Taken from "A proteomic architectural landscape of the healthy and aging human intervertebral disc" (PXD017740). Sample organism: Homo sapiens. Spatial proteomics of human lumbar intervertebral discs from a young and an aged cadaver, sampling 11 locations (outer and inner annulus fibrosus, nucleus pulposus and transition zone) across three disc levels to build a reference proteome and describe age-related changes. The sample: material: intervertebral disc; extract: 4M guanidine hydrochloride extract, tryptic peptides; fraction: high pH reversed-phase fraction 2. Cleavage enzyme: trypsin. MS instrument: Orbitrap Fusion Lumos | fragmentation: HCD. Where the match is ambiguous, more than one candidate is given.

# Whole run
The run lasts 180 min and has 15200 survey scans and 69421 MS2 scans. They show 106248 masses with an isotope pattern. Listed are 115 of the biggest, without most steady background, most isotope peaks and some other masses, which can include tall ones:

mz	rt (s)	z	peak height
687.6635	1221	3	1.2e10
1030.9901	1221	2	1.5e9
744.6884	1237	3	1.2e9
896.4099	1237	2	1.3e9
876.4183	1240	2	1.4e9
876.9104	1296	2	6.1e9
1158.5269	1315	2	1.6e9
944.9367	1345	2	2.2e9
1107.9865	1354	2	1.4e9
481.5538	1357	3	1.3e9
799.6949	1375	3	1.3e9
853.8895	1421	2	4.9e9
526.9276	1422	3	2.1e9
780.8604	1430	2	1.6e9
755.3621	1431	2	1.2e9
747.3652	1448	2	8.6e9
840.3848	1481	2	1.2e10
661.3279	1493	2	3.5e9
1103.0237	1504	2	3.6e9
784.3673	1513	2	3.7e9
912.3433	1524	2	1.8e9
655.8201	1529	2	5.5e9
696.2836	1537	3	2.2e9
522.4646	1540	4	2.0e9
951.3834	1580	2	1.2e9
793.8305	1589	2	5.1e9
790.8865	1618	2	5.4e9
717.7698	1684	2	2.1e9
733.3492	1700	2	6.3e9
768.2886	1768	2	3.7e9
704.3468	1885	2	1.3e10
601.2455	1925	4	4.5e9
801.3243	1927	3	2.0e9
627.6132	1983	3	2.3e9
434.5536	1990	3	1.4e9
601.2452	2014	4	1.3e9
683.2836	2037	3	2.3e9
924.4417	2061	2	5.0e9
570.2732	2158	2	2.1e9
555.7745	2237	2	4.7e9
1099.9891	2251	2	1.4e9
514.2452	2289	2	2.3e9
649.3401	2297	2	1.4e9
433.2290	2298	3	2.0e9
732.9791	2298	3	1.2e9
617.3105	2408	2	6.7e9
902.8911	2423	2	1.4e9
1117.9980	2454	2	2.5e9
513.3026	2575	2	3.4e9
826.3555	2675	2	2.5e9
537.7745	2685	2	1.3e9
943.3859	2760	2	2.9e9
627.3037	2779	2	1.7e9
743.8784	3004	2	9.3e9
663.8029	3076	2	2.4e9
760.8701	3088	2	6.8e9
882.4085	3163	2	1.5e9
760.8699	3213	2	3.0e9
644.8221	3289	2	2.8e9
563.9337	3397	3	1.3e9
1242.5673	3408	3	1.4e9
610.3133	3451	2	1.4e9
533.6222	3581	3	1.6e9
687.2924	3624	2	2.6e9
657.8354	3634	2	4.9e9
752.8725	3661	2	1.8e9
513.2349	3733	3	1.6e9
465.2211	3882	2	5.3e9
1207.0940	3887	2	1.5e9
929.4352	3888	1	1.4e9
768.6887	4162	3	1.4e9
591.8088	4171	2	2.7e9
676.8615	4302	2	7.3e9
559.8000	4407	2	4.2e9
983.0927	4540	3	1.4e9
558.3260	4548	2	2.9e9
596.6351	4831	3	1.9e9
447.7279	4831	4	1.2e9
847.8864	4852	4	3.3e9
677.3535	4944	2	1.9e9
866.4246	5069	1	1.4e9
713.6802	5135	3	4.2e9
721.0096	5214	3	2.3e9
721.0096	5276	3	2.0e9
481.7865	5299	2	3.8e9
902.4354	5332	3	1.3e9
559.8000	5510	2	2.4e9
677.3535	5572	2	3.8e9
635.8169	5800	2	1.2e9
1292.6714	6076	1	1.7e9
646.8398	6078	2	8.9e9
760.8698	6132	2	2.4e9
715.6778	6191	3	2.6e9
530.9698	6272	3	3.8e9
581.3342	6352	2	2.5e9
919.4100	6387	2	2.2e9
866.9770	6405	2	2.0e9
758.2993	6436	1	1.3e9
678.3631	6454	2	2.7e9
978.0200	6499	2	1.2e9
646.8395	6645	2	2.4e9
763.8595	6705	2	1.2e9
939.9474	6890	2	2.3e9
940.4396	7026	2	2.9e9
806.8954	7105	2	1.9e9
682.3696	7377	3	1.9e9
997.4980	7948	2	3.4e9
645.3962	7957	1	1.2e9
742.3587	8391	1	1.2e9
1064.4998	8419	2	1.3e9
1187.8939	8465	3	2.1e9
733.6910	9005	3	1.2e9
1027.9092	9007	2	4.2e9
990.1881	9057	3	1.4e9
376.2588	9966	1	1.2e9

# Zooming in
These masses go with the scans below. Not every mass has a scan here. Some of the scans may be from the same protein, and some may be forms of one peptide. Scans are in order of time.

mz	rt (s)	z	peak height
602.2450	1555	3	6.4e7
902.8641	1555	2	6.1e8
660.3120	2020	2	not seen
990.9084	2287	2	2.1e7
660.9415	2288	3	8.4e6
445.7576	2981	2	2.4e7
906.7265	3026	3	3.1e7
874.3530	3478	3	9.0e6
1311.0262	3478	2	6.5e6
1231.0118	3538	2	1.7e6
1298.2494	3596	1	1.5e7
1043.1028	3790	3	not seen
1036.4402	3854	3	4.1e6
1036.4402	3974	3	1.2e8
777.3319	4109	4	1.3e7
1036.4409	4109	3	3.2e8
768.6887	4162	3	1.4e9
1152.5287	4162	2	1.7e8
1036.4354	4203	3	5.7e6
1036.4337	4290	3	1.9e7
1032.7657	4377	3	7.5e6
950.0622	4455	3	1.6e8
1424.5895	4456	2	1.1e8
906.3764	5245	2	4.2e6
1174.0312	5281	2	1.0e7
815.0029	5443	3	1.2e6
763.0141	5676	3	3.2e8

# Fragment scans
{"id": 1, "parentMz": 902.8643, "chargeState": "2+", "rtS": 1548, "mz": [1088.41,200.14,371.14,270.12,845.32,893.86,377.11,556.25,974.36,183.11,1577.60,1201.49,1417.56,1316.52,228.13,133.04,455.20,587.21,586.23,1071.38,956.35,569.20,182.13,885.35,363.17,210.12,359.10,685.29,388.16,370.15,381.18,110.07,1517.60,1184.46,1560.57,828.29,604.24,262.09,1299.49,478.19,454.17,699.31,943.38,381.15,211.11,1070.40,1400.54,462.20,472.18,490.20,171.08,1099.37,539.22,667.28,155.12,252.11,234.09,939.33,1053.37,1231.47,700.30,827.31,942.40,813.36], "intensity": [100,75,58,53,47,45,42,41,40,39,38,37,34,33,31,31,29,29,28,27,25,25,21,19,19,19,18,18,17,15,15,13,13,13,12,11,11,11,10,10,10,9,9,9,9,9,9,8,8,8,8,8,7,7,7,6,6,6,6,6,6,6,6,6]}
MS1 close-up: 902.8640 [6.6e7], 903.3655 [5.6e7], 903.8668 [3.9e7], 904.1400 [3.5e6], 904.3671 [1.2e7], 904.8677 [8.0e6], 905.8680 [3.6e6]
Peptide call: QVC(+57.02)TDINEC(+57.02)ETGQHN
Estimated confidence: 0.99
Identified fragments: 110.07: immonium H | 133.04: immonium C(cam) | 200.14: a2 | 210.12: b2-18 | 211.11: b2-17 | 228.13: b2 | 234.09: int C(+57.02)T-28 | 252.11: y2-18 | 262.09: int C(+57.02)T | 270.12: y2 | 359.10: int C(+57.02)TD-18 | 370.15: b3-18 | 371.14: b3-17 | 377.11: int C(+57.02)TD | 381.15: y3-17 | 388.16: b3 | 455.20: y4 | 472.18: b4-17 | 490.20: int C(+57.02)TDI | 539.22: y5-17 | 556.25: y5 | 586.23: b5-18 | 587.21: b5-17 | 604.24: b5 | 667.28: y6-18 | 685.29: y6 | 699.31: b6-18 | 700.30: b6-17 | 813.36: b7-18 | 827.31: y7-18 | 828.29: y7-17 | 845.32: y7 | 893.86: precursor-18(2+) | 942.40: b8-18 | 943.38: b8-17 | 956.35: y8-18 | 974.36: y8 | 1070.40: y9-18 | 1071.38: y9-17 | 1088.41: y9 | 1184.46: y10-17 | 1201.49: y10 | 1231.47: b10-18 | 1299.49: y11-17 | 1316.52: y11 | 1400.54: y12-17 | 1417.56: y12 | 1517.60: b13-18 | 1560.57: y13-17 | 1577.60: y13

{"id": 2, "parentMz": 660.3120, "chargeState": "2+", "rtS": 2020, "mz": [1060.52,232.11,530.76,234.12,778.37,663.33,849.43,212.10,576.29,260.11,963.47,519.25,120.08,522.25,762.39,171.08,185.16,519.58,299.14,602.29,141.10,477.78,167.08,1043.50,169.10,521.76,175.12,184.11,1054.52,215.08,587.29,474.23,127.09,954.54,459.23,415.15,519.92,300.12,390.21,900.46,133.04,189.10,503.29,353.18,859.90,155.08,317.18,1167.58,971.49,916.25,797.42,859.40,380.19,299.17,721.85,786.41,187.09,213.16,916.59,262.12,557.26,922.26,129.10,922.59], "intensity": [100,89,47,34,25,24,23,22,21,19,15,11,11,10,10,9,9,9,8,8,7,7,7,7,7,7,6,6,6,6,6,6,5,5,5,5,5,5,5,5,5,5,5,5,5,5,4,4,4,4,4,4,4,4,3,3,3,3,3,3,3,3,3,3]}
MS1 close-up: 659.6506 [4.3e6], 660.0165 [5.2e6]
Peptide call: C(+57.02)VPNSVC(+57.02)INTR
Estimated confidence: 0.99
Identified fragments: 133.04: a1 | 175.12: y1 | 184.11: int PN-28 | 212.10: int PN | 232.11: a2 | 260.11: b2 | 299.14: int PNS | 390.21: y3 | 503.29: y4 | 521.76: y9-18(2+) | 522.25: y9-17(2+) | 530.76: y9(2+) | 663.33: y5 | 762.39: y6 | 849.43: y7 | 963.47: y8 | 1043.50: y9-17 | 1060.52: y9

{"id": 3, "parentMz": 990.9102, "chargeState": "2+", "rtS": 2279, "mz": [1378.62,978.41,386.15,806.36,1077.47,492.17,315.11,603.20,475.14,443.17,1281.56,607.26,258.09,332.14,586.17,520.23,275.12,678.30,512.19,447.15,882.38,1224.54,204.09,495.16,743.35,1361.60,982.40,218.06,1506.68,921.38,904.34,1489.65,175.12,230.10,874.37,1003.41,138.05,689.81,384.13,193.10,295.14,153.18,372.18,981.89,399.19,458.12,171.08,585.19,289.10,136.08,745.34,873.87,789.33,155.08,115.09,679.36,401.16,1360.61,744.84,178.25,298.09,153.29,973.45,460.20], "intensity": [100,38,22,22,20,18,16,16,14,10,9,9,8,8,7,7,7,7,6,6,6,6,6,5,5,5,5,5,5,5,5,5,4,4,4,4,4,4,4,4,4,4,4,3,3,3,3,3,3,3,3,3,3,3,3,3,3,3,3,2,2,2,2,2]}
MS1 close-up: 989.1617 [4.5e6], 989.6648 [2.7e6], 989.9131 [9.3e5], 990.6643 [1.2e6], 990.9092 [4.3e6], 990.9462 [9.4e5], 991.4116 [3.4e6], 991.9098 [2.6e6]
Peptide call: C(+57.02)GPC(+57.02)QPGFVGDQASGC(+57.02)QR
Estimated confidence: 0.99
Identified fragments: 155.08: int GP | 175.12: y1 | 218.06: b2 | 230.10: int PC(+57.02)-28 | 258.09: int PC(+57.02) | 289.10: int C(+57.02)Q | 315.11: b3 | 386.15: int PC(+57.02)Q | 443.17: int GPC(+57.02)Q | 447.15: a4 | 475.14: b4 | 520.23: y4 | 585.19: b5-18 | 586.17: b5-17 | 603.20: b5 | 607.26: y5 | 678.30: y6 | 689.81: y13(2+) | 744.84: y14-18(2+) | 745.34: y14-18(2+) iso1 | 789.33: y7-17 | 806.36: y7 | 873.87: y16-17(2+) | 874.37: y16-17(2+) iso1 | 882.38: y16(2+) | 904.34: b8 | 921.38: y8 | 978.41: y9 | 982.40: precursor-17(2+) | 1003.41: b9 | 1077.47: y10 | 1224.54: y11 | 1281.56: y12 | 1360.61: y13-18 | 1361.60: y13-17 | 1378.62: y13 | 1489.65: y14-17 | 1506.68: y14

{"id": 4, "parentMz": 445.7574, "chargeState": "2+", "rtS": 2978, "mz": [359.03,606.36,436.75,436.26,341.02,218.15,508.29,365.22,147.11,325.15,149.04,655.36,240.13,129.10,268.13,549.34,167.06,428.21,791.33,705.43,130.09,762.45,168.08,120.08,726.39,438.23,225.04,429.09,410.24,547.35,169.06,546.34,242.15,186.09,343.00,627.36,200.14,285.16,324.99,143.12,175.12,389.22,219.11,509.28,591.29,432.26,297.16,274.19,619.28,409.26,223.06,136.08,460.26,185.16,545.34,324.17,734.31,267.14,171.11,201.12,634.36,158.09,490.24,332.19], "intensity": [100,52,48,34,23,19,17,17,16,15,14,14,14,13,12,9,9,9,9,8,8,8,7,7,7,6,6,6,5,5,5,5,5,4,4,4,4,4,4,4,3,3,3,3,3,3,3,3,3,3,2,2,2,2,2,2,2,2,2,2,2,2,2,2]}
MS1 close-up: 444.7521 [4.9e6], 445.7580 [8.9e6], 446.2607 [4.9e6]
Peptide call: QGVGLAFAK
Estimated confidence: 0.99
Identified fragments: 120.08: immonium F | 129.10: y1-18 | 130.09: y1-17 | 143.12: int GL-28 | 147.11: y1 | 158.09: a2 | 168.08: b2-18 | 169.06: b2-17 | 171.11: int GL | 186.09: b2 | 200.14: y2-18 | 201.12: y2-17 | 218.15: y2 | 219.11: int AF | 242.15: int GLA | 267.14: b3-18 | 268.13: b3-17 | 285.16: b3 | 324.17: b4-18 | 325.15: b4-17 | 332.19: int LAF | 365.22: y3 | 389.22: int GLAF | 436.26: y4 | 436.75: precursor-18(2+) | 438.23: b5-17 | 508.29: b6-18 | 509.28: b6-17 | 549.34: y5 | 606.36: y6 | 655.36: b7-18 | 705.43: y7 | 726.39: b8-18 | 762.45: y8

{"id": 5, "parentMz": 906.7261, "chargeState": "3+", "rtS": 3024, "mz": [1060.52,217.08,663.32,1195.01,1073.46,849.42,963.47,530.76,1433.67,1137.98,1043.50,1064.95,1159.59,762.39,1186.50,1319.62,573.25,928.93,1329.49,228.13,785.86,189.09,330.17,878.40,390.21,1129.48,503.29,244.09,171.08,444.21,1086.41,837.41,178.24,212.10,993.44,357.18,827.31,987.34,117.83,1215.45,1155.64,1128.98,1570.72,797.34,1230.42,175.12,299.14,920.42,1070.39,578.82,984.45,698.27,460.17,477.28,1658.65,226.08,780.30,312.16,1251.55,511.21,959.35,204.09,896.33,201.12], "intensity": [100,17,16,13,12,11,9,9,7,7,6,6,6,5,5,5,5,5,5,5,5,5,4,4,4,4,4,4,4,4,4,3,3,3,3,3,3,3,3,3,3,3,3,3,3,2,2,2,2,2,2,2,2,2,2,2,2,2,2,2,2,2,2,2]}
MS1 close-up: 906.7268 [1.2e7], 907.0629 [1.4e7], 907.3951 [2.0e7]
Against scan 2, the neutral mass is about 1398.55 Da heavier. Recurring here: that scan's y3, y4, y5, y6, y7, y8, y9 and y9(2+). Shifted by that mass: scan 2's b2 to 1658.65 (b14 here).
Peptide call: TDINEC(+57.02)ETGQHNC(+57.02)VPNSVC(+57.02)INTR
Estimated confidence: 0.99
Identified fragments: 175.12: y1 | 189.09: a2 | 212.10: int PN | 217.08: b2 | 226.08: int NE-18 | 228.13: int IN | 244.09: int NE | 299.14: int PNS | 312.16: b3-18 | 330.17: b3 | 357.18: int INE | 390.21: y3 | 444.21: b4 | 503.29: y4 | 511.21: int HNC(+57.02)V | 530.76: y9(2+) | 573.25: b5 | 663.32: y5 | 762.39: y6 | 780.30: b13(2+) | 785.86: y13(2+) | 849.42: y7 | 878.40: y15(2+) | 920.42: y16-17(2+) | 928.93: y16(2+) | 963.47: y8 | 984.45: y17-18(2+) | 993.44: y17(2+) | 1043.50: y9-17 | 1060.52: y9 | 1064.95: y18-17(2+) | 1073.46: y18(2+) | 1128.98: y19-18(2+) | 1129.48: y19-18(2+) iso1 | 1137.98: y19(2+) | 1159.59: y10 | 1186.50: y20-17(2+) | 1195.01: y20(2+) | 1251.55: y21(2+) | 1319.62: y11 | 1433.67: y12 | 1570.72: y13 | 1658.65: b14

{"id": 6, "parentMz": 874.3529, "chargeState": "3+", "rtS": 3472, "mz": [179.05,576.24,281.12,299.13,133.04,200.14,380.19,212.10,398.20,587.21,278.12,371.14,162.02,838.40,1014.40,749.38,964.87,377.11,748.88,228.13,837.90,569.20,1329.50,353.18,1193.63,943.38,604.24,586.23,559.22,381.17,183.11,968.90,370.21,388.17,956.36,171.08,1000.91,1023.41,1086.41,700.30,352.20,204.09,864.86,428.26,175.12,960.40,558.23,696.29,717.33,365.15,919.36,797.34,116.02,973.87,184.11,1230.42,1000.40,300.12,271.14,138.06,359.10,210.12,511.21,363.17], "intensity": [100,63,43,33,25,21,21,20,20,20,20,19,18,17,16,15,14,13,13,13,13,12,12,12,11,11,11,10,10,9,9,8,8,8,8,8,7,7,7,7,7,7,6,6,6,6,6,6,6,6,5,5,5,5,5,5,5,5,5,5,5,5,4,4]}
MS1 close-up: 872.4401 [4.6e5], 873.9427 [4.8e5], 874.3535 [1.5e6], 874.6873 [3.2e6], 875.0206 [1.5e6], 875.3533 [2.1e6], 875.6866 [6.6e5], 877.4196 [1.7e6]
Against scan 1, the neutral mass is about 816.32 Da heavier. Shared peaks include that scan's b2, b3 and b5.
Peptide call: QVC(+57.02)TDINEC(+57.02)ETGQHNC(+57.02)VPNSVC(+57.02)
Estimated confidence: 0.90
Identified fragments: 133.04: immonium C(cam) | 179.05: y1 | 184.11: int PN-28 | 200.14: a2 | 210.12: b2-18 | 212.10: int PN | 228.13: b2 | 278.12: y2 | 281.12: int PNS-18 | 299.13: int PNS | 359.10: int C(+57.02)TD-18 | 365.15: y3 | 371.14: b3-17 | 377.11: int C(+57.02)TD | 388.17: b3 | 398.20: int VPNS | 511.21: int HNC(+57.02)V | 558.23: y5-18 | 559.22: y5-17 | 576.24: y5 | 586.23: b5-18 | 587.21: b5-17 | 604.24: b5 | 700.30: b6-17 | 717.33: b6 | 943.38: b8-17 | 964.87: b16-18(2+) | 973.87: b16(2+) | 1000.40: y17-18(2+) | 1000.91: y17-18(2+) iso1 | 1014.40: b17-18(2+) | 1023.41: b17(2+)

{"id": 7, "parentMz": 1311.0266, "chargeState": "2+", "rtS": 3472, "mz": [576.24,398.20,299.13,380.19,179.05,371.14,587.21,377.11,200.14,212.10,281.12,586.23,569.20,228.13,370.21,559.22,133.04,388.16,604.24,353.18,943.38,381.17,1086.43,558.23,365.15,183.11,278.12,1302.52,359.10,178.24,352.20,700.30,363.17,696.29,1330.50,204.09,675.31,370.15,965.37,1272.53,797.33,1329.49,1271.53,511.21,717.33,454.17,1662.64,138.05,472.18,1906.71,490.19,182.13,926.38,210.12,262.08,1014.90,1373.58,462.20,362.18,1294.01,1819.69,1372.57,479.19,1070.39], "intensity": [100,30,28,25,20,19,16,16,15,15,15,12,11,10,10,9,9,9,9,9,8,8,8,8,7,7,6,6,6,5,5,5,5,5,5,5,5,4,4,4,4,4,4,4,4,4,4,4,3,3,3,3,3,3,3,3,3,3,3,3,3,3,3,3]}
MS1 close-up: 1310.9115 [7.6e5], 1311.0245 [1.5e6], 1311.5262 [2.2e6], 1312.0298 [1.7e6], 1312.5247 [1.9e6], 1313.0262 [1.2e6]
The same neutral mass as scan 6, at another charge and at about the same time. Recurring here: that scan's b2, b3, b5, b6, y1, y2, y3 and y5.
Peptide call: QVC(+57.02)TDINEC(+57.02)ETGQHNC(+57.02)VPNSVC(+57.02)
Estimated confidence: 0.99
Identified fragments: 133.04: immonium C(cam) | 179.05: y1 | 200.14: a2 | 210.12: b2-18 | 212.10: int PN | 228.13: b2 | 262.08: int C(+57.02)T | 278.12: y2 | 281.12: int PNS-18 | 299.13: int PNS | 359.10: int C(+57.02)TD-18 | 365.15: y3 | 370.15: b3-18 | 371.14: b3-17 | 377.11: int C(+57.02)TD | 388.16: b3 | 398.20: int VPNS | 472.18: b4-17 | 479.19: y4 | 490.19: int C(+57.02)TDI | 511.21: int HNC(+57.02)V | 558.23: y5-18 | 559.22: y5-17 | 576.24: y5 | 586.23: b5-18 | 587.21: b5-17 | 604.24: b5 | 675.31: y6 | 700.30: b6-17 | 717.33: b6 | 943.38: b8-17 | 965.37: b16-17(2+) | 1014.90: b17-17(2+) | 1271.53: y11 | 1272.53: y11 iso1 | 1302.52: precursor-17(2+) | 1372.57: y12 | 1373.58: y12 iso1

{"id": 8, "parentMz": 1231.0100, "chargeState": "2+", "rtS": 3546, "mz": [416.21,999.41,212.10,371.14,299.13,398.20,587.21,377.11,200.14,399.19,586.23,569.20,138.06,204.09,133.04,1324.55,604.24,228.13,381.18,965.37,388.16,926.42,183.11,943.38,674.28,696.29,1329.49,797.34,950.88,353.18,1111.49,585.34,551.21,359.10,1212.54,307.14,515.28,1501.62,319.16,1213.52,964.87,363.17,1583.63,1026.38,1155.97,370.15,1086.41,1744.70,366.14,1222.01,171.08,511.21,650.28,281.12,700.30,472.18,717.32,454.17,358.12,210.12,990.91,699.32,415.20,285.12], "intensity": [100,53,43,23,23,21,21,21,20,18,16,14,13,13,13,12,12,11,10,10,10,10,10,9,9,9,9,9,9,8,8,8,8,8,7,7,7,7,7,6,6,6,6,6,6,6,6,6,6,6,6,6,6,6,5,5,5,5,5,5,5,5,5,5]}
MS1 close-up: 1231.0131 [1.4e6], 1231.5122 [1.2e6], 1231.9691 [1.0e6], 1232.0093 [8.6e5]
Relative to scan 6, this peptide measures about 160.03 Da lighter. Shared peaks include that scan's b2, b3, b5 and b6. Shifted by that mass: that scan's y5 to 416.21 (y4 here).
Peptide call: QVC(+57.02)TDINEC(+57.02)ETGQHNC(+57.02)VPNSV
Estimated confidence: 0.99
Identified fragments: 133.04: immonium C(cam) | 200.14: a2 | 210.12: b2-18 | 212.10: int PN | 228.13: b2 | 281.12: int PNS-18 | 299.13: int PNS | 319.16: y3 | 359.10: int C(+57.02)TD-18 | 370.15: b3-18 | 371.14: b3-17 | 377.11: int C(+57.02)TD | 388.16: b3 | 398.20: y4-18 | 399.19: y4-17 | 416.21: y4 | 472.18: b4-17 | 511.21: int HNC(+57.02)V | 515.28: y5 | 586.23: b5-18 | 587.21: b5-17 | 604.24: b5 | 699.32: b6-18 | 700.30: b6-17 | 717.32: b6 | 926.42: y8 | 943.38: b8-17 | 964.87: b16-18(2+) | 965.37: b16-17(2+) | 1111.49: y10 | 1212.54: y11 | 1222.01: precursor-18(2+) | 1324.55: y12-17 | 1501.62: y13 | 1744.70: y15

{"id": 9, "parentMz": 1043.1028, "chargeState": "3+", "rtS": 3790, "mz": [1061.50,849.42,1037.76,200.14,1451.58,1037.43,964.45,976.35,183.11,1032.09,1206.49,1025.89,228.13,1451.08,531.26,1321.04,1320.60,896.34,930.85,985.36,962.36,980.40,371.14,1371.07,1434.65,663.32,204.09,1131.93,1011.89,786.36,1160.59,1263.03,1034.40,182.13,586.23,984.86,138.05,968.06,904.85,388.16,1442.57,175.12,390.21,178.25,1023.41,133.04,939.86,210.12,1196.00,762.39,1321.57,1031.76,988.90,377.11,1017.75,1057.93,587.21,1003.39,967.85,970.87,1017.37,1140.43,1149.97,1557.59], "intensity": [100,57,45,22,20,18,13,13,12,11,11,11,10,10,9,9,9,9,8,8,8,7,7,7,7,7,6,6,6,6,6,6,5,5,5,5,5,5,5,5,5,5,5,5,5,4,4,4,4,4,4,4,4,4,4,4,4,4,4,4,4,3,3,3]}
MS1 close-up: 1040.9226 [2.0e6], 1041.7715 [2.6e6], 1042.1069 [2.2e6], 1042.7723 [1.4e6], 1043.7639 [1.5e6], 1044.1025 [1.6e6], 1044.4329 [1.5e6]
Peptide call: QVC(+57.02)TDINEC(+57.02)ETGQHNC(+57.02)VPNSVC(+57.02)INTR and a sodium ion in place of a proton (+21.982 Da), position not fixed by the fragments
Estimated confidence: 0.40
Close rivals: something unlisted - 0.60
Identified fragments: 133.04: immonium C(cam) | 175.12: y1 | 200.14: a2 | 210.12: b2-18 | 228.13: b2 | 371.14: b3-17 | 388.16: b3 | 390.21: y3 | 663.32: y5 | 762.39: y6 | 849.42: y7 | 896.34: b15-17(2+) | 904.85: b15(2+) | 976.35: b16-17(2+) | 984.86: b16(2+) | 985.36: b16(2+) iso1 | 1025.89: b17-17(2+) | 1034.40: b17(2+) | 1037.43: precursor-17(3+) | 1037.76: precursor-17(3+) iso1 | 1557.59: b13

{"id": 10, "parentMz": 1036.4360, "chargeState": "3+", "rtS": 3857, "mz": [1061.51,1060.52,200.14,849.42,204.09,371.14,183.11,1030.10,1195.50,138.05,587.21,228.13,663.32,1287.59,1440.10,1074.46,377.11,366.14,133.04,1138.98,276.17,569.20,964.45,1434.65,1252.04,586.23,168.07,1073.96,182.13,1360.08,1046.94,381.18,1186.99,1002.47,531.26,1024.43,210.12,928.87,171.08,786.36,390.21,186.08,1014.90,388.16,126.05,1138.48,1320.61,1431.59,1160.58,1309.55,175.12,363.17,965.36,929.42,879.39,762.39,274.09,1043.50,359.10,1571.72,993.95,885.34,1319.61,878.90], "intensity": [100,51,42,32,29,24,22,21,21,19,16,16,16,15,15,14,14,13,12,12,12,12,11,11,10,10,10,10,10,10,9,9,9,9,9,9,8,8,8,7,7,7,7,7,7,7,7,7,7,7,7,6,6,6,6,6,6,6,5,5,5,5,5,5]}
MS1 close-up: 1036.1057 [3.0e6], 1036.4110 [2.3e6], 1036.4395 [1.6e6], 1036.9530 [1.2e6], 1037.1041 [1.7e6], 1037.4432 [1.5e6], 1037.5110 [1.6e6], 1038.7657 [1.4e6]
Peptide call: QVC(+57.02)TDINEC(+57.02)ETGQHNC(+57.02)VPN(+0.98)SVC(+57.02)INTR picked at isotope +1
Estimated confidence: 0.90
Identified fragments: 133.04: immonium C(cam) | 175.12: y1 | 200.14: a2 | 210.12: b2-18 | 228.13: b2 | 276.17: y2 | 359.10: int C(+57.02)TD-18 | 371.14: b3-17 | 377.11: int C(+57.02)TD | 388.16: b3 | 390.21: y3 | 531.26: y9(2+) | 586.23: b5-18 | 587.21: b5-17 | 663.32: y5 | 762.39: y6 | 786.36: y13(2+) | 849.42: y7 | 878.90: y15(2+) | 879.39: y15(2+) iso1 | 885.34: b15-17(2+) | 929.42: y16(2+) | 964.45: y8 | 965.36: b16-17(2+) | 993.95: y17(2+) | 1014.90: b17-17(2+) | 1030.10: precursor-18(3+) | 1043.50: y9-18 | 1061.51: y9 | 1073.96: y18(2+) | 1074.46: y18(2+) iso1 | 1138.48: y19(2+) | 1138.98: y19(2+) iso1 | 1160.58: y10 | 1186.99: y20-17(2+) | 1195.50: y20(2+) | 1252.04: y21(2+) | 1309.55: y22(2+) | 1320.61: y11 | 1360.08: y23(2+) | 1431.59: y24-17(2+) | 1434.65: y12 | 1440.10: y24(2+) | 1571.72: y13

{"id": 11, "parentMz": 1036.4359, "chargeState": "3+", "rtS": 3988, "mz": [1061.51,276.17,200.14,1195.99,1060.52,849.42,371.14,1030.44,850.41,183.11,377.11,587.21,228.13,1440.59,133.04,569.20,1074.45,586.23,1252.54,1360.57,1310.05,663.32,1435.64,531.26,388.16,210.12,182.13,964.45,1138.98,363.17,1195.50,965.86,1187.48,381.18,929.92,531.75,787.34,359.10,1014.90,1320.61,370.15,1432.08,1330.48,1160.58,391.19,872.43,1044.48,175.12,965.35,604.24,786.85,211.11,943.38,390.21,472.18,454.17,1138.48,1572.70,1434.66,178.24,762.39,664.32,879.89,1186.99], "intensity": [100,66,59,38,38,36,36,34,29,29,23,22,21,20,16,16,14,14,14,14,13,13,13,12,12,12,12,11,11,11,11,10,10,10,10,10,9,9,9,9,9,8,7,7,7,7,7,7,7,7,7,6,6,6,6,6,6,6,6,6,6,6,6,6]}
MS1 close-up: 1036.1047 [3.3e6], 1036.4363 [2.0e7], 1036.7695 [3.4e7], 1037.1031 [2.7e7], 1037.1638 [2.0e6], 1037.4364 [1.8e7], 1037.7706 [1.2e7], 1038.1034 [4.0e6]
Compared with scan 5, this peptide measures about 389.13 Da heavier. The peaks in common include that scan's y1, y3, y5, y6 and y7.
Peptide call: QVC(+57.02)TDINEC(+57.02)ETGQHN(+0.98)C(+57.02)VPN(+0.98)SVC(+57.02)INTR
Estimated confidence: 0.98
Identified fragments: 133.04: immonium C(cam) | 175.12: y1 | 200.14: a2 | 210.12: b2-18 | 211.11: b2-17 | 228.13: b2 | 276.17: y2 | 359.10: int C(+57.02)TD-18 | 370.15: b3-18 | 371.14: b3-17 | 377.11: int C(+57.02)TD | 388.16: b3 | 390.21: y3 | 472.18: b4-17 | 531.26: y9(2+) | 586.23: b5-18 | 587.21: b5-17 | 604.24: b5 | 663.32: y5 | 762.39: y6 | 786.85: y13(2+) | 849.42: y7 | 929.92: y16(2+) | 943.38: b8-17 | 964.45: y8 | 965.86: b16-17(2+) | 1014.90: b17-18(2+) | 1030.44: precursor-18(3+) | 1044.48: y9-17 | 1061.51: y9 | 1074.45: y18(2+) | 1138.98: y19(2+) | 1160.58: y10 | 1186.99: y20-18(2+) | 1187.48: y20-17(2+) | 1195.99: y20(2+) | 1252.54: y21(2+) | 1310.05: y22(2+) | 1320.61: y11 | 1360.57: y23(2+) | 1432.08: y24-17(2+) | 1435.64: y12 | 1440.59: y24(2+) | 1572.70: y13

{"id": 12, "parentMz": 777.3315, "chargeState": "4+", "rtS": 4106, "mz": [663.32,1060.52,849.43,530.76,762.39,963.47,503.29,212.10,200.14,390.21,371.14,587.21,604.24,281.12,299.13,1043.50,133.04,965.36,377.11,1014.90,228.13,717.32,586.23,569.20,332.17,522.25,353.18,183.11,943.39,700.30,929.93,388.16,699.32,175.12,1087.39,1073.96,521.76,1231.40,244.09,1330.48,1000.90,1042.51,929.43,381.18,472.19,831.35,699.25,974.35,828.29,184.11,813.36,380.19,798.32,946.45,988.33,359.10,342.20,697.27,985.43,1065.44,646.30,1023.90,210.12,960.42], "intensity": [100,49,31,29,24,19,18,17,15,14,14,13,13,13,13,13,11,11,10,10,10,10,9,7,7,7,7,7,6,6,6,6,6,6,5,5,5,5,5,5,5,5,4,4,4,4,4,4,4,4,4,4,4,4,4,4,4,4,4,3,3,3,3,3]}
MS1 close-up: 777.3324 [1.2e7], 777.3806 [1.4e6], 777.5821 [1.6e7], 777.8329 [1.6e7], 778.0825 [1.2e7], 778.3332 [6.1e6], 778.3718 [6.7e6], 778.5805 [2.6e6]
Against scan 11, the neutral mass is about 0.99 Da lighter. Recurring here: scan 11's b2, b3, b5, y1, y3, y5, y6 and y7. Moved by the same mass, divided by the ion's charge: scan 11's y8 to 963.47, y9 to 1060.52, y9(2+) to 530.76, y18(2+) to 1073.96.
Peptide call: QVC(+57.02)TDINEC(+57.02)ETGQHN(+0.98)C(+57.02)VPNSVC(+57.02)INTR
Estimated confidence: 0.65
Close rivals: QVC(+57.02)TDINEC(+57.02)ETGQ(+0.98)HNC(+57.02)VPNSVC(+57.02)INTR - 0.30
The fragments leave the site open.
Identified fragments under the best match: 133.04: immonium C(cam) | 175.12: y1 | 184.11: int PN-28 | 200.14: a2 | 210.12: b2-18 | 212.10: int PN | 228.13: b2 | 244.09: int NE | 281.12: int PNS-18 | 299.13: int PNS | 332.17: y5(2+) | 359.10: int C(+57.02)TD-18 | 371.14: b3-17 | 377.11: int C(+57.02)TD | 388.16: b3 | 390.21: y3 | 472.19: b4-17 | 503.29: y4 | 521.76: y9-18(2+) | 522.25: y9-17(2+) | 530.76: y9(2+) | 586.23: b5-18 | 587.21: b5-17 | 604.24: b5 | 646.30: y5-17 | 663.32: y5 | 699.32: b6-18 | 700.30: b6-17 | 717.32: b6 | 762.39: y6 | 813.36: b7-18 | 849.43: y7 | 943.39: b8-17 | 963.47: y8 | 965.36: b16-18(2+) | 985.43: y17-17(2+) | 1014.90: b17-18(2+) | 1023.90: b17(2+) | 1042.51: y9-18 | 1043.50: y9-17 | 1060.52: y9 | 1065.44: y18-17(2+) | 1073.96: y18(2+)

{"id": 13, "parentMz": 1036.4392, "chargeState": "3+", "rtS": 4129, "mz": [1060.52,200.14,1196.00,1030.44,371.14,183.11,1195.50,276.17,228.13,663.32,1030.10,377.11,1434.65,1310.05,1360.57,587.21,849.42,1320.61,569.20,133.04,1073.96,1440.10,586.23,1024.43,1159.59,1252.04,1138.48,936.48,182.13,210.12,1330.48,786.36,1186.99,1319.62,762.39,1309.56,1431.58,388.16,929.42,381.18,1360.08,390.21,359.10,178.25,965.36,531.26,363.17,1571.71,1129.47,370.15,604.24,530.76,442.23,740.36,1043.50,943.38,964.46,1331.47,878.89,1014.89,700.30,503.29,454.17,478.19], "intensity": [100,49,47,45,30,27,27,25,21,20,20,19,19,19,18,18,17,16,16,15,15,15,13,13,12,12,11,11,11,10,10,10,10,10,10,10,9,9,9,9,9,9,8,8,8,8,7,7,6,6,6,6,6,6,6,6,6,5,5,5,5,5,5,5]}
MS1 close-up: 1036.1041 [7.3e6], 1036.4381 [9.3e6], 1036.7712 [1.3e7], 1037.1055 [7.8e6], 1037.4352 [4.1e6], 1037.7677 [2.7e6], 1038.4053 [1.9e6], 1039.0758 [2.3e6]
Peptide call: QVC(+57.02)TDINEC(+57.02)ETGQHN(+0.98)C(+57.02)VPNSVC(+57.02)INTR picked at isotope +1
Estimated confidence: 0.90
Identified fragments: 133.04: immonium C(cam) | 200.14: a2 | 210.12: b2-18 | 228.13: b2 | 276.17: y2 | 359.10: int C(+57.02)TD-18 | 370.15: b3-18 | 371.14: b3-17 | 377.11: int C(+57.02)TD | 388.16: b3 | 390.21: y3 | 503.29: y4 | 530.76: y9(2+) | 586.23: b5-18 | 587.21: b5-17 | 604.24: b5 | 663.32: y5 | 700.30: b6-17 | 762.39: y6 | 786.36: y13(2+) | 849.42: y7 | 878.89: y15(2+) | 929.42: y16(2+) | 943.38: b8-17 | 965.36: b16-18(2+) | 1014.89: b17-18(2+) | 1030.10: precursor-18(3+) | 1030.44: precursor-17(3+) | 1043.50: y9-17 | 1060.52: y9 | 1073.96: y18(2+) | 1129.47: y19-18(2+) | 1138.48: y19(2+) | 1159.59: y10 | 1186.99: y20-17(2+) | 1195.50: y20(2+) | 1196.00: y20(2+) iso1 | 1252.04: y21(2+) | 1309.56: y22(2+) | 1310.05: y22(2+) iso1 | 1319.62: y11 | 1320.61: y11 iso1 | 1360.08: y23(2+) | 1360.57: y23(2+) iso1 | 1431.58: y24-17(2+) | 1434.65: y12 | 1440.10: y24(2+) | 1571.71: y13

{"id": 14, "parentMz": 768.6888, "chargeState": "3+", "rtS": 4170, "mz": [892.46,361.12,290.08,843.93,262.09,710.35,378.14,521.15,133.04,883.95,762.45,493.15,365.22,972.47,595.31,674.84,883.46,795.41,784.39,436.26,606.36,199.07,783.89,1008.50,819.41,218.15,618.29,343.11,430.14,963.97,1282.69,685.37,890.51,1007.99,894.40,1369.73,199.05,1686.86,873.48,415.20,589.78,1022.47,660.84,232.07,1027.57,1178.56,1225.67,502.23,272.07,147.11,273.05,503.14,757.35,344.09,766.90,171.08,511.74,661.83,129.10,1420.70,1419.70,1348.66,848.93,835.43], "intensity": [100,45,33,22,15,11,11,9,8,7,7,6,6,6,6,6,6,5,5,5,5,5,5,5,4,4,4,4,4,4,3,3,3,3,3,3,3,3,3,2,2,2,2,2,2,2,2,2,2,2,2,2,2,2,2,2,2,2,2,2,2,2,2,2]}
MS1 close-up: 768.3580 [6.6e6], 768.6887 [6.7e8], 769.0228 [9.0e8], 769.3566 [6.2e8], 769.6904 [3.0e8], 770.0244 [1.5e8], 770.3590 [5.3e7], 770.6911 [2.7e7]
Compared with scan 4, the neutral mass is about 1413.54 Da heavier. Recurring here: scan 4's y1, y2, y3, y4, y6 and y8.
Peptide call: C(+57.02)EAC(+57.02)PPGYSGPTHQGVGLAFAK
Estimated confidence: 0.99
Identified fragments: 129.10: y1-18 | 133.04: a1 | 147.11: y1 | 218.15: y2 | 232.07: int AC(+57.02) | 262.09: a2 | 272.07: b2-18 | 290.08: b2 | 343.11: b3-18 | 361.12: b3 | 365.22: y3 | 415.20: int PPGY | 436.26: y4 | 493.15: a4 | 502.23: int PPGYS | 503.14: b4-18 | 521.15: b4 | 606.36: y6 | 685.37: y14(2+) | 762.45: y8 | 766.90: y15(2+) | 795.41: y16(2+) | 835.43: y17-17(2+) | 843.93: y17(2+) | 873.48: y9-17 | 883.46: y18-18(2+) | 883.95: y18-17(2+) | 890.51: y9 | 892.46: y18(2+) | 963.97: y19-17(2+) | 972.47: y19(2+) | 1007.99: y20(2+) | 1008.50: y20(2+) iso1 | 1027.57: y10 | 1225.67: y12 | 1282.69: y13 | 1369.73: y14 | 1686.86: y17

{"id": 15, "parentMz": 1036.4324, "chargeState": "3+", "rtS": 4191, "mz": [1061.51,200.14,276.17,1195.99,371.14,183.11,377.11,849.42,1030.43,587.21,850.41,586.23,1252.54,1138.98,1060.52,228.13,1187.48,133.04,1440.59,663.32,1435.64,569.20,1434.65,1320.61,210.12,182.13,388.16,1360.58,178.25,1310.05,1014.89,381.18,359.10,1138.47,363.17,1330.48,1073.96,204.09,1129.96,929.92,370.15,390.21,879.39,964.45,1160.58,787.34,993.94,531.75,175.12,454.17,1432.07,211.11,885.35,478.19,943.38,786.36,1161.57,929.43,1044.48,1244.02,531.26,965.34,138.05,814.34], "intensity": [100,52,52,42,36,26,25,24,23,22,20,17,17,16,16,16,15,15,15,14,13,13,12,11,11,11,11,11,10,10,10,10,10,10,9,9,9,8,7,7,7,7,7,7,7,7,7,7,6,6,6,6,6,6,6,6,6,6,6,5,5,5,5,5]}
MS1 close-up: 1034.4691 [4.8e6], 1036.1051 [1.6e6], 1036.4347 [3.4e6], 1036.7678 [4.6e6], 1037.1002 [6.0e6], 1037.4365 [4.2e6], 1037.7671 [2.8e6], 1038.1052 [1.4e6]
The same precursor as scan 11, but 3 min later. A modification may sit on another residue here, which would move the fragments between the two sites. Recurring here: scan 11's y9(2+), y10, y11, y20(2+), y21(2+), y22(2+), y23(2+) and y24(2+).
Peptide call: QVC(+57.02)TDIN(+0.98)EC(+57.02)ETGQHNC(+57.02)VPN(+0.98)SVC(+57.02)INTR
Estimated confidence: 0.90
Close rivals: QVC(+57.02)TDINEC(+57.02)ETGQ(+0.98)HNC(+57.02)VPN(+0.98)SVC(+57.02)INTR - 0.10
The fragments leave the site open.
Identified fragments under the best match: 133.04: immonium C(cam) | 175.12: y1 | 200.14: a2 | 210.12: b2-18 | 211.11: b2-17 | 228.13: b2 | 276.17: y2 | 359.10: int C(+57.02)TD-18 | 370.15: b3-18 | 371.14: b3-17 | 377.11: int C(+57.02)TD | 388.16: b3 | 390.21: y3 | 531.26: y9(2+) | 586.23: b5-18 | 587.21: b5-17 | 663.32: y5 | 786.36: y13(2+) | 814.34: b7-18 | 849.42: y7 | 885.35: b15-18(2+) | 943.38: b8-18 | 964.45: y8 | 993.94: y17(2+) | 1014.89: b17-18(2+) | 1030.43: precursor-18(3+) | 1044.48: y9-17 | 1061.51: y9 | 1073.96: y18(2+) | 1129.96: y19-17(2+) | 1138.47: y19(2+) | 1138.98: y19(2+) iso1 | 1160.58: y10 | 1187.48: y20-17(2+) | 1195.99: y20(2+) | 1244.02: y21-17(2+) | 1252.54: y21(2+) | 1310.05: y22(2+) | 1320.61: y11 | 1360.58: y23(2+) | 1432.07: y24-17(2+) | 1434.65: y12 | 1435.64: y12 iso1 | 1440.59: y24(2+)

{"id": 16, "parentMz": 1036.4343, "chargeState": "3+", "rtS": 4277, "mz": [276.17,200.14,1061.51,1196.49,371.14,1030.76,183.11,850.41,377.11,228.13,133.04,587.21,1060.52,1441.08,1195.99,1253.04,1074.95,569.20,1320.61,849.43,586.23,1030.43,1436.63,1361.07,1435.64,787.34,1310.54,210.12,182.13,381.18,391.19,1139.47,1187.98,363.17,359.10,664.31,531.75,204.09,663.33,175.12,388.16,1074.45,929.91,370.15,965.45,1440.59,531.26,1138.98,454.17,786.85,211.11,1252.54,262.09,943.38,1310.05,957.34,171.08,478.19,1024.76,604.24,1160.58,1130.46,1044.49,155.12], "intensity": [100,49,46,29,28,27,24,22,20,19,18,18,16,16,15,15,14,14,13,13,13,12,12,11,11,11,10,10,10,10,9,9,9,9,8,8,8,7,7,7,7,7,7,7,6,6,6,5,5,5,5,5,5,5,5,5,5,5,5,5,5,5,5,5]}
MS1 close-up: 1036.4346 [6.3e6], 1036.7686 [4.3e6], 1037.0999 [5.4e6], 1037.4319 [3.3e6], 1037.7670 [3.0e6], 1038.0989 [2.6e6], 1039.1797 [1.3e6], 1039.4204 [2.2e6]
The same precursor as scan 11, but 5 min later. A modification may sit on another residue here, which would move the fragments between the two sites. Shared peaks include that scan's y13(2+), y16(2+), y18(2+), y19(2+), y20(2+), y21(2+), y22(2+) and y24(2+).
Peptide call: QVC(+57.02)TDINEC(+57.02)ETGQHN(+0.98)C(+57.02)VPNSVC(+57.02)IN(+0.98)TR
Estimated confidence: 0.98
Identified fragments: 133.04: immonium C(cam) | 175.12: y1 | 200.14: a2 | 210.12: b2-18 | 211.11: b2-17 | 228.13: b2 | 262.09: int C(+57.02)T | 276.17: y2 | 359.10: int C(+57.02)TD-18 | 370.15: b3-18 | 371.14: b3-17 | 377.11: int C(+57.02)TD | 388.16: b3 | 391.19: y3 | 531.26: y9(2+) | 586.23: b5-18 | 587.21: b5-17 | 604.24: b5 | 664.31: y5 | 786.85: y13(2+) | 850.41: y7 | 929.91: y16(2+) | 943.38: b8-17 | 1030.43: precursor-18(3+) | 1030.76: precursor-17(3+) | 1044.49: y9-17 | 1061.51: y9 | 1074.45: y18(2+) | 1074.95: y18(2+) iso1 | 1130.46: y19-17(2+) | 1138.98: y19(2+) | 1160.58: y10 | 1195.99: y20(2+) | 1196.49: y20(2+) iso1 | 1252.54: y21(2+) | 1253.04: y21(2+) iso1 | 1310.05: y22(2+) | 1310.54: y22(2+) iso1 | 1320.61: y11 | 1435.64: y12 | 1440.59: y24(2+) | 1441.08: y24(2+) iso1

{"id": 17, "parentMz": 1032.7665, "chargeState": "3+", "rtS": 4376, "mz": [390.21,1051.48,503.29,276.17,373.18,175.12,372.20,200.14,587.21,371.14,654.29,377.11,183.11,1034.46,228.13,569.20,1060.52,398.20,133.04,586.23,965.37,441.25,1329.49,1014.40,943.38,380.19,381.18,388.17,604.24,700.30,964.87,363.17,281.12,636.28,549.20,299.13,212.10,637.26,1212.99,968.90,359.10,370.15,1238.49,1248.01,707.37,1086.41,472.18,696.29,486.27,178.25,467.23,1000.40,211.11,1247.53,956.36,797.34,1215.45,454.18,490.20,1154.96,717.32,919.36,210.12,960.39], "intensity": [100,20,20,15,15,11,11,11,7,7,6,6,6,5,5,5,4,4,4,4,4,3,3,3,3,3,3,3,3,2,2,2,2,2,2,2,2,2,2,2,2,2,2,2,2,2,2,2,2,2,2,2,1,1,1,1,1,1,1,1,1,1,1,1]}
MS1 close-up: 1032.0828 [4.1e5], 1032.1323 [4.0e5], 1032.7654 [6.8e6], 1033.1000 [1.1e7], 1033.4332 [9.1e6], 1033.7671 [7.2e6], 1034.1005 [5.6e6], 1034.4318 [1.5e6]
Peptide call: QVC(+57.02)TDINEC(+57.02)ETGQHNC(+57.02)VPNSVC(+47.98)INTR
Estimated confidence: 0.40
Close rivals: something unlisted - 0.60
Identified fragments: 133.04: immonium C(cam) | 175.12: y1 | 200.14: a2 | 210.12: b2-18 | 211.11: b2-17 | 212.10: int PN | 228.13: b2 | 276.17: y2 | 281.12: int PNS-18 | 299.13: int PNS | 359.10: int C(+57.02)TD-18 | 370.15: b3-18 | 371.14: b3-17 | 372.20: y3-18 | 373.18: y3-17 | 377.11: int C(+57.02)TD | 388.17: b3 | 390.21: y3 | 398.20: int VPNS | 472.18: b4-17 | 486.27: y4-17 | 490.20: int C(+57.02)TDI | 503.29: y4 | 549.20: int PNSVC(+47.98) | 586.23: b5-18 | 587.21: b5-17 | 604.24: b5 | 636.28: y5-18 | 637.26: y5-17 | 654.29: y5 | 700.30: b6-17 | 717.32: b6 | 943.38: b8-17 | 964.87: b16-18(2+) | 965.37: b16-17(2+) | 1014.40: b17-18(2+) | 1034.46: y9-17 | 1051.48: y9 | 1212.99: b21-18(2+)

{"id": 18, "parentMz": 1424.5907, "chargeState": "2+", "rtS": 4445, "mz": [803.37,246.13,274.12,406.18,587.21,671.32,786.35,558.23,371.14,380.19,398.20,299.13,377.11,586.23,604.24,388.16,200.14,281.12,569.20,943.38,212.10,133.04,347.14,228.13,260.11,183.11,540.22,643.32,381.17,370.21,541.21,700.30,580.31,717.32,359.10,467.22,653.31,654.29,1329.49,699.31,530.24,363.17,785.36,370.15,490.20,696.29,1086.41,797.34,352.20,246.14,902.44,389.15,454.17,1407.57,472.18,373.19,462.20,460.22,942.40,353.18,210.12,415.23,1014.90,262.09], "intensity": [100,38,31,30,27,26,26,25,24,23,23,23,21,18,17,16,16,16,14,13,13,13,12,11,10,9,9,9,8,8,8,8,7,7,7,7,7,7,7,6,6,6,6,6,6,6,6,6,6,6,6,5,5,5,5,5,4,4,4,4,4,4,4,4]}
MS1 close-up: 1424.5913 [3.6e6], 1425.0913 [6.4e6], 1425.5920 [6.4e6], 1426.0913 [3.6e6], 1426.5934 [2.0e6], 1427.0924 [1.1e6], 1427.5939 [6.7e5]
Relative to scan 7, this peptide measures about 227.13 Da heavier. The peaks in common include scan 7's b2, b3, b5 and b6. Shifted by that mass: scan 7's y1 to 406.18 (y3 here), y5 to 803.37 (y7 here), y6 to 902.44 (y8 here).
Peptide call: QVC(+57.02)TDINEC(+57.02)ETGQHNC(+57.02)VPNSVC(+57.02)IN
Estimated confidence: 0.90
Identified fragments: 133.04: immonium C(cam) | 200.14: a2 | 210.12: b2-18 | 212.10: int PN | 228.13: b2 | 246.13: int C(+57.02)I-28 | 246.14: y2 | 260.11: int VC(+57.02) | 262.09: int C(+57.02)T | 274.12: int C(+57.02)I | 281.12: int PNS-18 | 299.13: int PNS | 347.14: int SVC(+57.02) | 359.10: int C(+57.02)TD-18 | 370.15: b3-18 | 371.14: b3-17 | 373.19: int VC(+57.02)I | 377.11: int C(+57.02)TD | 388.16: b3 | 389.15: y3-17 | 398.20: int VPNS | 406.18: y3 | 460.22: int SVC(+57.02)I | 472.18: b4-17 | 490.20: int C(+57.02)TDI | 558.23: int PNSVC(+57.02) | 586.23: b5-18 | 587.21: b5-17 | 604.24: b5 | 671.32: int PNSVC(+57.02)I | 699.31: b6-18 | 700.30: b6-17 | 717.32: b6 | 785.36: y7-18 | 786.35: y7-17 | 803.37: y7 | 902.44: y8 | 942.40: b8-18 | 943.38: b8-17 | 1014.90: b17-17(2+)

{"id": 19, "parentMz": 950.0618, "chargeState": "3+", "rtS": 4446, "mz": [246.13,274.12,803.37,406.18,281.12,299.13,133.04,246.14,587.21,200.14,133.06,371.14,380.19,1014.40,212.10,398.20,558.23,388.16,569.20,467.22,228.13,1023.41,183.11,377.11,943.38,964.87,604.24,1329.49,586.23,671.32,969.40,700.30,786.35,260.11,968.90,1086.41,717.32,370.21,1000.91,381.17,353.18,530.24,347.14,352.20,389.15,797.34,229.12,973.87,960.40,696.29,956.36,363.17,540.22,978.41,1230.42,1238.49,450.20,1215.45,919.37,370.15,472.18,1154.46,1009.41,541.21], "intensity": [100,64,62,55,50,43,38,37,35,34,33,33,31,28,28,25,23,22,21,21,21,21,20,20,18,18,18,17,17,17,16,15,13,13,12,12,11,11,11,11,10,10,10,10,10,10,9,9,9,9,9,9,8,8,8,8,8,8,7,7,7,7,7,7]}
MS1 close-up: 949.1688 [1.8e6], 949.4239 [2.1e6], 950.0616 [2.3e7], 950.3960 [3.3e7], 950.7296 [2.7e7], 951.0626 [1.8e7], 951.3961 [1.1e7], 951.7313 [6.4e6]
The same neutral mass as scan 18, in a different charge state and at about the same time. Shared peaks include scan 18's b2, b3, b5, b6, y2, y3 and y7.
Peptide call: QVC(+57.02)TDINEC(+57.02)ETGQHNC(+57.02)VPNSVC(+57.02)IN
Estimated confidence: 0.90
Identified fragments: 133.04: immonium C(cam) | 133.06: y1 | 200.14: a2 | 212.10: int PN | 228.13: b2 | 229.12: y2-17 | 246.13: int C(+57.02)I-28 | 246.14: y2 | 260.11: int VC(+57.02) | 274.12: int C(+57.02)I | 281.12: int PNS-18 | 299.13: int PNS | 347.14: int SVC(+57.02) | 370.15: b3-18 | 371.14: b3-17 | 377.11: int C(+57.02)TD | 388.16: b3 | 389.15: y3-17 | 398.20: int VPNS | 406.18: y3 | 472.18: b4-17 | 558.23: int PNSVC(+57.02) | 586.23: b5-18 | 587.21: b5-17 | 604.24: b5 | 671.32: int PNSVC(+57.02)I | 700.30: b6-17 | 717.32: b6 | 786.35: y7-17 | 803.37: y7 | 943.38: b8-17 | 964.87: b16-18(2+) | 973.87: b16(2+) | 1000.91: y17-17(2+) | 1009.41: y17(2+) | 1014.40: b17-18(2+) | 1023.41: b17(2+)

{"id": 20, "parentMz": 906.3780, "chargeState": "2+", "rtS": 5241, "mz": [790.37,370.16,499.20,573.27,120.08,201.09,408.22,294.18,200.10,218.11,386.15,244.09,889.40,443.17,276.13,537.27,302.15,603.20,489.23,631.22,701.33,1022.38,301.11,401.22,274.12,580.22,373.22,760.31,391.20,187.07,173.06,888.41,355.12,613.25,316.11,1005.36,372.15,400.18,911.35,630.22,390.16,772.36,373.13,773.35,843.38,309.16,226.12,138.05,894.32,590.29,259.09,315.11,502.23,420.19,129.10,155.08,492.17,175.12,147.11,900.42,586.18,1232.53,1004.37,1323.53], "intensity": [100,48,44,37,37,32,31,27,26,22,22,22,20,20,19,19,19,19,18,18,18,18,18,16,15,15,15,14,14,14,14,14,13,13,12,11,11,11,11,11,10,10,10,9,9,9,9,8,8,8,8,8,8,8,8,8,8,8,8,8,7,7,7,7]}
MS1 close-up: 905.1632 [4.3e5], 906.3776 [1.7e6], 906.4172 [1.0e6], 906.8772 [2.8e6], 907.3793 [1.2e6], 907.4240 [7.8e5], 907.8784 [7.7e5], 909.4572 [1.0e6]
Peptide call: GSFQC(+57.02)GPC(+57.02)QPGFVGDQA
Estimated confidence: 0.90
Identified fragments: 120.08: immonium F | 200.10: y2-18 | 201.09: y2-17 | 218.11: y2 | 274.12: b3-18 | 301.11: int GDQ | 302.15: int PGF | 315.11: int C(+57.02)GP | 316.11: y3-17 | 372.15: y4-18 | 373.13: y4-17 | 386.15: int PC(+57.02)Q | 390.16: y4 | 400.18: int VGDQ | 401.22: int PGFV | 420.19: b4 | 443.17: int QC(+57.02)GP | 489.23: y5 | 573.27: int PGFVGD | 580.22: b5 | 772.36: y8-18 | 773.35: y8-17 | 790.37: y8 | 894.32: b8 | 900.42: y9-18 | 1004.37: b9-18 | 1005.36: b9-17 | 1022.38: b9 | 1232.53: y12 | 1323.53: b12

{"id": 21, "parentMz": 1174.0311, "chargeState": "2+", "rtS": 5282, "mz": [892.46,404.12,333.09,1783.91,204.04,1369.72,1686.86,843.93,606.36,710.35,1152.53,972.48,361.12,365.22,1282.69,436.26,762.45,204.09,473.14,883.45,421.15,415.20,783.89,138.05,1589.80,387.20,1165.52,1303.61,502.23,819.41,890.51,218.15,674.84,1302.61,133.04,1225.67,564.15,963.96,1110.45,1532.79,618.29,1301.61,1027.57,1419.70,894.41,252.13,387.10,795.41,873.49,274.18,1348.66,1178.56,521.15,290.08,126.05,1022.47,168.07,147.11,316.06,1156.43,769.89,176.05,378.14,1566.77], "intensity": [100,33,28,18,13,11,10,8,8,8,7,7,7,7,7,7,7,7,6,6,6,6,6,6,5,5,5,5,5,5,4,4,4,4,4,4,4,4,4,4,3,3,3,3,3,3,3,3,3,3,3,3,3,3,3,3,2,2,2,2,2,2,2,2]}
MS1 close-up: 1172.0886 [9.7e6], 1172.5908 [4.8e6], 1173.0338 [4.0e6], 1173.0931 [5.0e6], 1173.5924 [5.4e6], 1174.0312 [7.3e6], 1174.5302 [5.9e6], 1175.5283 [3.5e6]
Against scan 14, this peptide measures about 43.00 Da heavier. The peaks in common include that scan's y12, y13, y14, y16(2+), y17, y17(2+), y18(2+) and y19(2+). Moved by the same mass: that scan's b2 to 333.09, b3 to 404.12, b4 to 564.15.
Peptide call: (+43.01)-C(+57.02)EAC(+57.02)PPGYSGPTHQGVGLAFAK
Estimated confidence: 0.90
Identified fragments: 133.04: immonium C(cam) | 147.11: y1 | 176.05: a1 | 204.04: b1 | 218.15: y2 | 252.13: int PPG | 333.09: b2 | 361.12: int EAC(+57.02) | 365.22: y3 | 404.12: b3 | 415.20: int PPGY | 436.26: y4 | 502.23: int PPGYS | 564.15: b4 | 606.36: y6 | 762.45: y8 | 795.41: y16(2+) | 843.93: y17(2+) | 873.49: y9-17 | 883.45: y18-18(2+) | 890.51: y9 | 892.46: y18(2+) | 963.96: y19-17(2+) | 972.48: y19(2+) | 1027.57: y10 | 1165.52: precursor-17(2+) | 1225.67: y12 | 1282.69: y13 | 1369.72: y14 | 1532.79: y15 | 1589.80: y16 | 1686.86: y17 | 1783.91: y18

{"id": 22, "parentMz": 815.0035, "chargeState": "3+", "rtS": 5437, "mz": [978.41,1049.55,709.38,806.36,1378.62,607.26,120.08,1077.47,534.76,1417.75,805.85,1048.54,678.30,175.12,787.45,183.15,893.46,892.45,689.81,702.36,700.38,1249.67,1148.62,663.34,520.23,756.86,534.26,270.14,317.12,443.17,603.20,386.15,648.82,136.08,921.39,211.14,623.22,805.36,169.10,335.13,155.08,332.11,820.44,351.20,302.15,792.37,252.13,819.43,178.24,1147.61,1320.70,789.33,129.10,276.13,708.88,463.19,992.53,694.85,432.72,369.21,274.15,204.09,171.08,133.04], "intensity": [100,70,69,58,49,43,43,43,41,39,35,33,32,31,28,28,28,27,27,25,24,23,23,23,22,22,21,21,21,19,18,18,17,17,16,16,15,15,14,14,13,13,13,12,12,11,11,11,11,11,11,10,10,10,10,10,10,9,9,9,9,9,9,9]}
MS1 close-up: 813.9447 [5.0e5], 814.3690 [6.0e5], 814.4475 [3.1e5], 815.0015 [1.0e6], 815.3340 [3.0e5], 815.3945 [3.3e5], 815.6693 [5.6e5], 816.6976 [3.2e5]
Compared with scan 3, the neutral mass is about 462.18 Da heavier. Shared peaks include that scan's y5, y6, y7, y8, y9, y10, y13 and y13(2+).
Peptide call: (+43.01)-GSFQC(+57.02)GPC(+57.02)QPGFVGDQASGC(+57.02)QR
Estimated confidence: 0.85
Close rivals: something unlisted - 0.15
Identified fragments: 120.08: immonium F | 133.04: immonium C(cam) | 175.12: y1 | 302.15: int PGF | 317.12: b3-18 | 335.13: b3 | 386.15: int PC(+57.02)Q | 443.17: int QC(+57.02)GP | 463.19: b4 | 520.23: y4 | 607.26: y5 | 623.22: b5 | 678.30: y6 | 689.81: y13(2+) | 789.33: y7-17 | 806.36: y7 | 921.39: y8 | 978.41: y9 | 1077.47: y10 | 1378.62: y13

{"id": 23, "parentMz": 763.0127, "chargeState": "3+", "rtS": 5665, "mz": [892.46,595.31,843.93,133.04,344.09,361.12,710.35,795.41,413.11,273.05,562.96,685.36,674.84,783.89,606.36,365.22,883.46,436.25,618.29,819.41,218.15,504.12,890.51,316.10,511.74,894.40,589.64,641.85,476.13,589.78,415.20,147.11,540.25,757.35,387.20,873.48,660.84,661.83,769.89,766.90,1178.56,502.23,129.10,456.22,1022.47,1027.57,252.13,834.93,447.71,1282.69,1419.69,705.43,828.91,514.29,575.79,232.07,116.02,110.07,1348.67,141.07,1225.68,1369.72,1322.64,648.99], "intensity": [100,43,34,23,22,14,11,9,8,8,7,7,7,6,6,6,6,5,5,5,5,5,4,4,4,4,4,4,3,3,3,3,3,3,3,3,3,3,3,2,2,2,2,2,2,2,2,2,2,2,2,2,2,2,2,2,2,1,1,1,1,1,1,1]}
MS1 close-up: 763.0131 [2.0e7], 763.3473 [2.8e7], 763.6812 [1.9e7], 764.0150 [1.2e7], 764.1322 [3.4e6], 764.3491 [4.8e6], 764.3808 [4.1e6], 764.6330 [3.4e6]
Peptide call: unassigned

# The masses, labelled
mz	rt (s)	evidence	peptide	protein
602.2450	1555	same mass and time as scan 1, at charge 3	QVC(+57.02)TDINEC(+57.02)ETGQHN	COMP
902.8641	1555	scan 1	QVC(+57.02)TDINEC(+57.02)ETGQHN	COMP
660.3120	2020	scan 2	C(+57.02)VPNSVC(+57.02)INTR	COMP
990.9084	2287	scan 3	C(+57.02)GPC(+57.02)QPGFVGDQASGC(+57.02)QR	COMP
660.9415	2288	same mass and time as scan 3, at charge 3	C(+57.02)GPC(+57.02)QPGFVGDQASGC(+57.02)QR	COMP
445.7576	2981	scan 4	QGVGLAFAK	COMP
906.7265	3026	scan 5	TDINEC(+57.02)ETGQHNC(+57.02)VPNSVC(+57.02)INTR	COMP
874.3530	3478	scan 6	QVC(+57.02)TDINEC(+57.02)ETGQHNC(+57.02)VPNSVC(+57.02)	COMP
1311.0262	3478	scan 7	QVC(+57.02)TDINEC(+57.02)ETGQHNC(+57.02)VPNSVC(+57.02)	COMP
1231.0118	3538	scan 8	QVC(+57.02)TDINEC(+57.02)ETGQHNC(+57.02)VPNSV	COMP
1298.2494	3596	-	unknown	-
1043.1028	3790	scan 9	QVC(+57.02)TDINEC(+57.02)ETGQHNC(+57.02)VPNSVC(+57.02)INTR, carrying a sodium ion in place of a proton (+21.982 Da) at an undetermined site (only a guess)	COMP, if the peptide is right
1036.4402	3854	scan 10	QVC(+57.02)TDINEC(+57.02)ETGQHNC(+57.02)VPN(+0.98)SVC(+57.02)INTR picked at isotope +1	COMP
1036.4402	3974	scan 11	QVC(+57.02)TDINEC(+57.02)ETGQHN(+0.98)C(+57.02)VPN(+0.98)SVC(+57.02)INTR	COMP
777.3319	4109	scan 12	QVC(+57.02)TDINEC(+57.02)ETGQHN(+0.98)C(+57.02)VPNSVC(+57.02)INTR (site uncertain)	COMP
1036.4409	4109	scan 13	QVC(+57.02)TDINEC(+57.02)ETGQHN(+0.98)C(+57.02)VPNSVC(+57.02)INTR picked at isotope +1	COMP
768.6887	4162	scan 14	C(+57.02)EAC(+57.02)PPGYSGPTHQGVGLAFAK	COMP
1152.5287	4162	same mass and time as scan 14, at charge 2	C(+57.02)EAC(+57.02)PPGYSGPTHQGVGLAFAK	COMP
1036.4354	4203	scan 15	QVC(+57.02)TDIN(+0.98)EC(+57.02)ETGQHNC(+57.02)VPN(+0.98)SVC(+57.02)INTR (site uncertain)	COMP
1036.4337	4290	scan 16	QVC(+57.02)TDINEC(+57.02)ETGQHN(+0.98)C(+57.02)VPNSVC(+57.02)IN(+0.98)TR	COMP
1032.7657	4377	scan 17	QVC(+57.02)TDINEC(+57.02)ETGQHNC(+57.02)VPNSVC(+47.98)INTR (only a guess)	COMP, if the peptide is right
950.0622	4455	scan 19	QVC(+57.02)TDINEC(+57.02)ETGQHNC(+57.02)VPNSVC(+57.02)IN	COMP
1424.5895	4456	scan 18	QVC(+57.02)TDINEC(+57.02)ETGQHNC(+57.02)VPNSVC(+57.02)IN	COMP
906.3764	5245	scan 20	GSFQC(+57.02)GPC(+57.02)QPGFVGDQA	COMP
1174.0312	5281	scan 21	(+43.01)-C(+57.02)EAC(+57.02)PPGYSGPTHQGVGLAFAK	COMP
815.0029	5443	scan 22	(+43.01)-GSFQC(+57.02)GPC(+57.02)QPGFVGDQASGC(+57.02)QR	COMP
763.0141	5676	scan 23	unknown	-

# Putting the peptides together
- Scans 1, 2, 3, 4, 5, 6, 7, 8, 10, 11, 12, 13, 14, 15, 16, 18, 19, 20, 21 and 22: 12 peptides of Cartilage oligomeric matrix protein (COMP, P49747). These scans cover residues 151-172 and 176-223 of its 757 residues. Scans 9 and 17 may belong here too.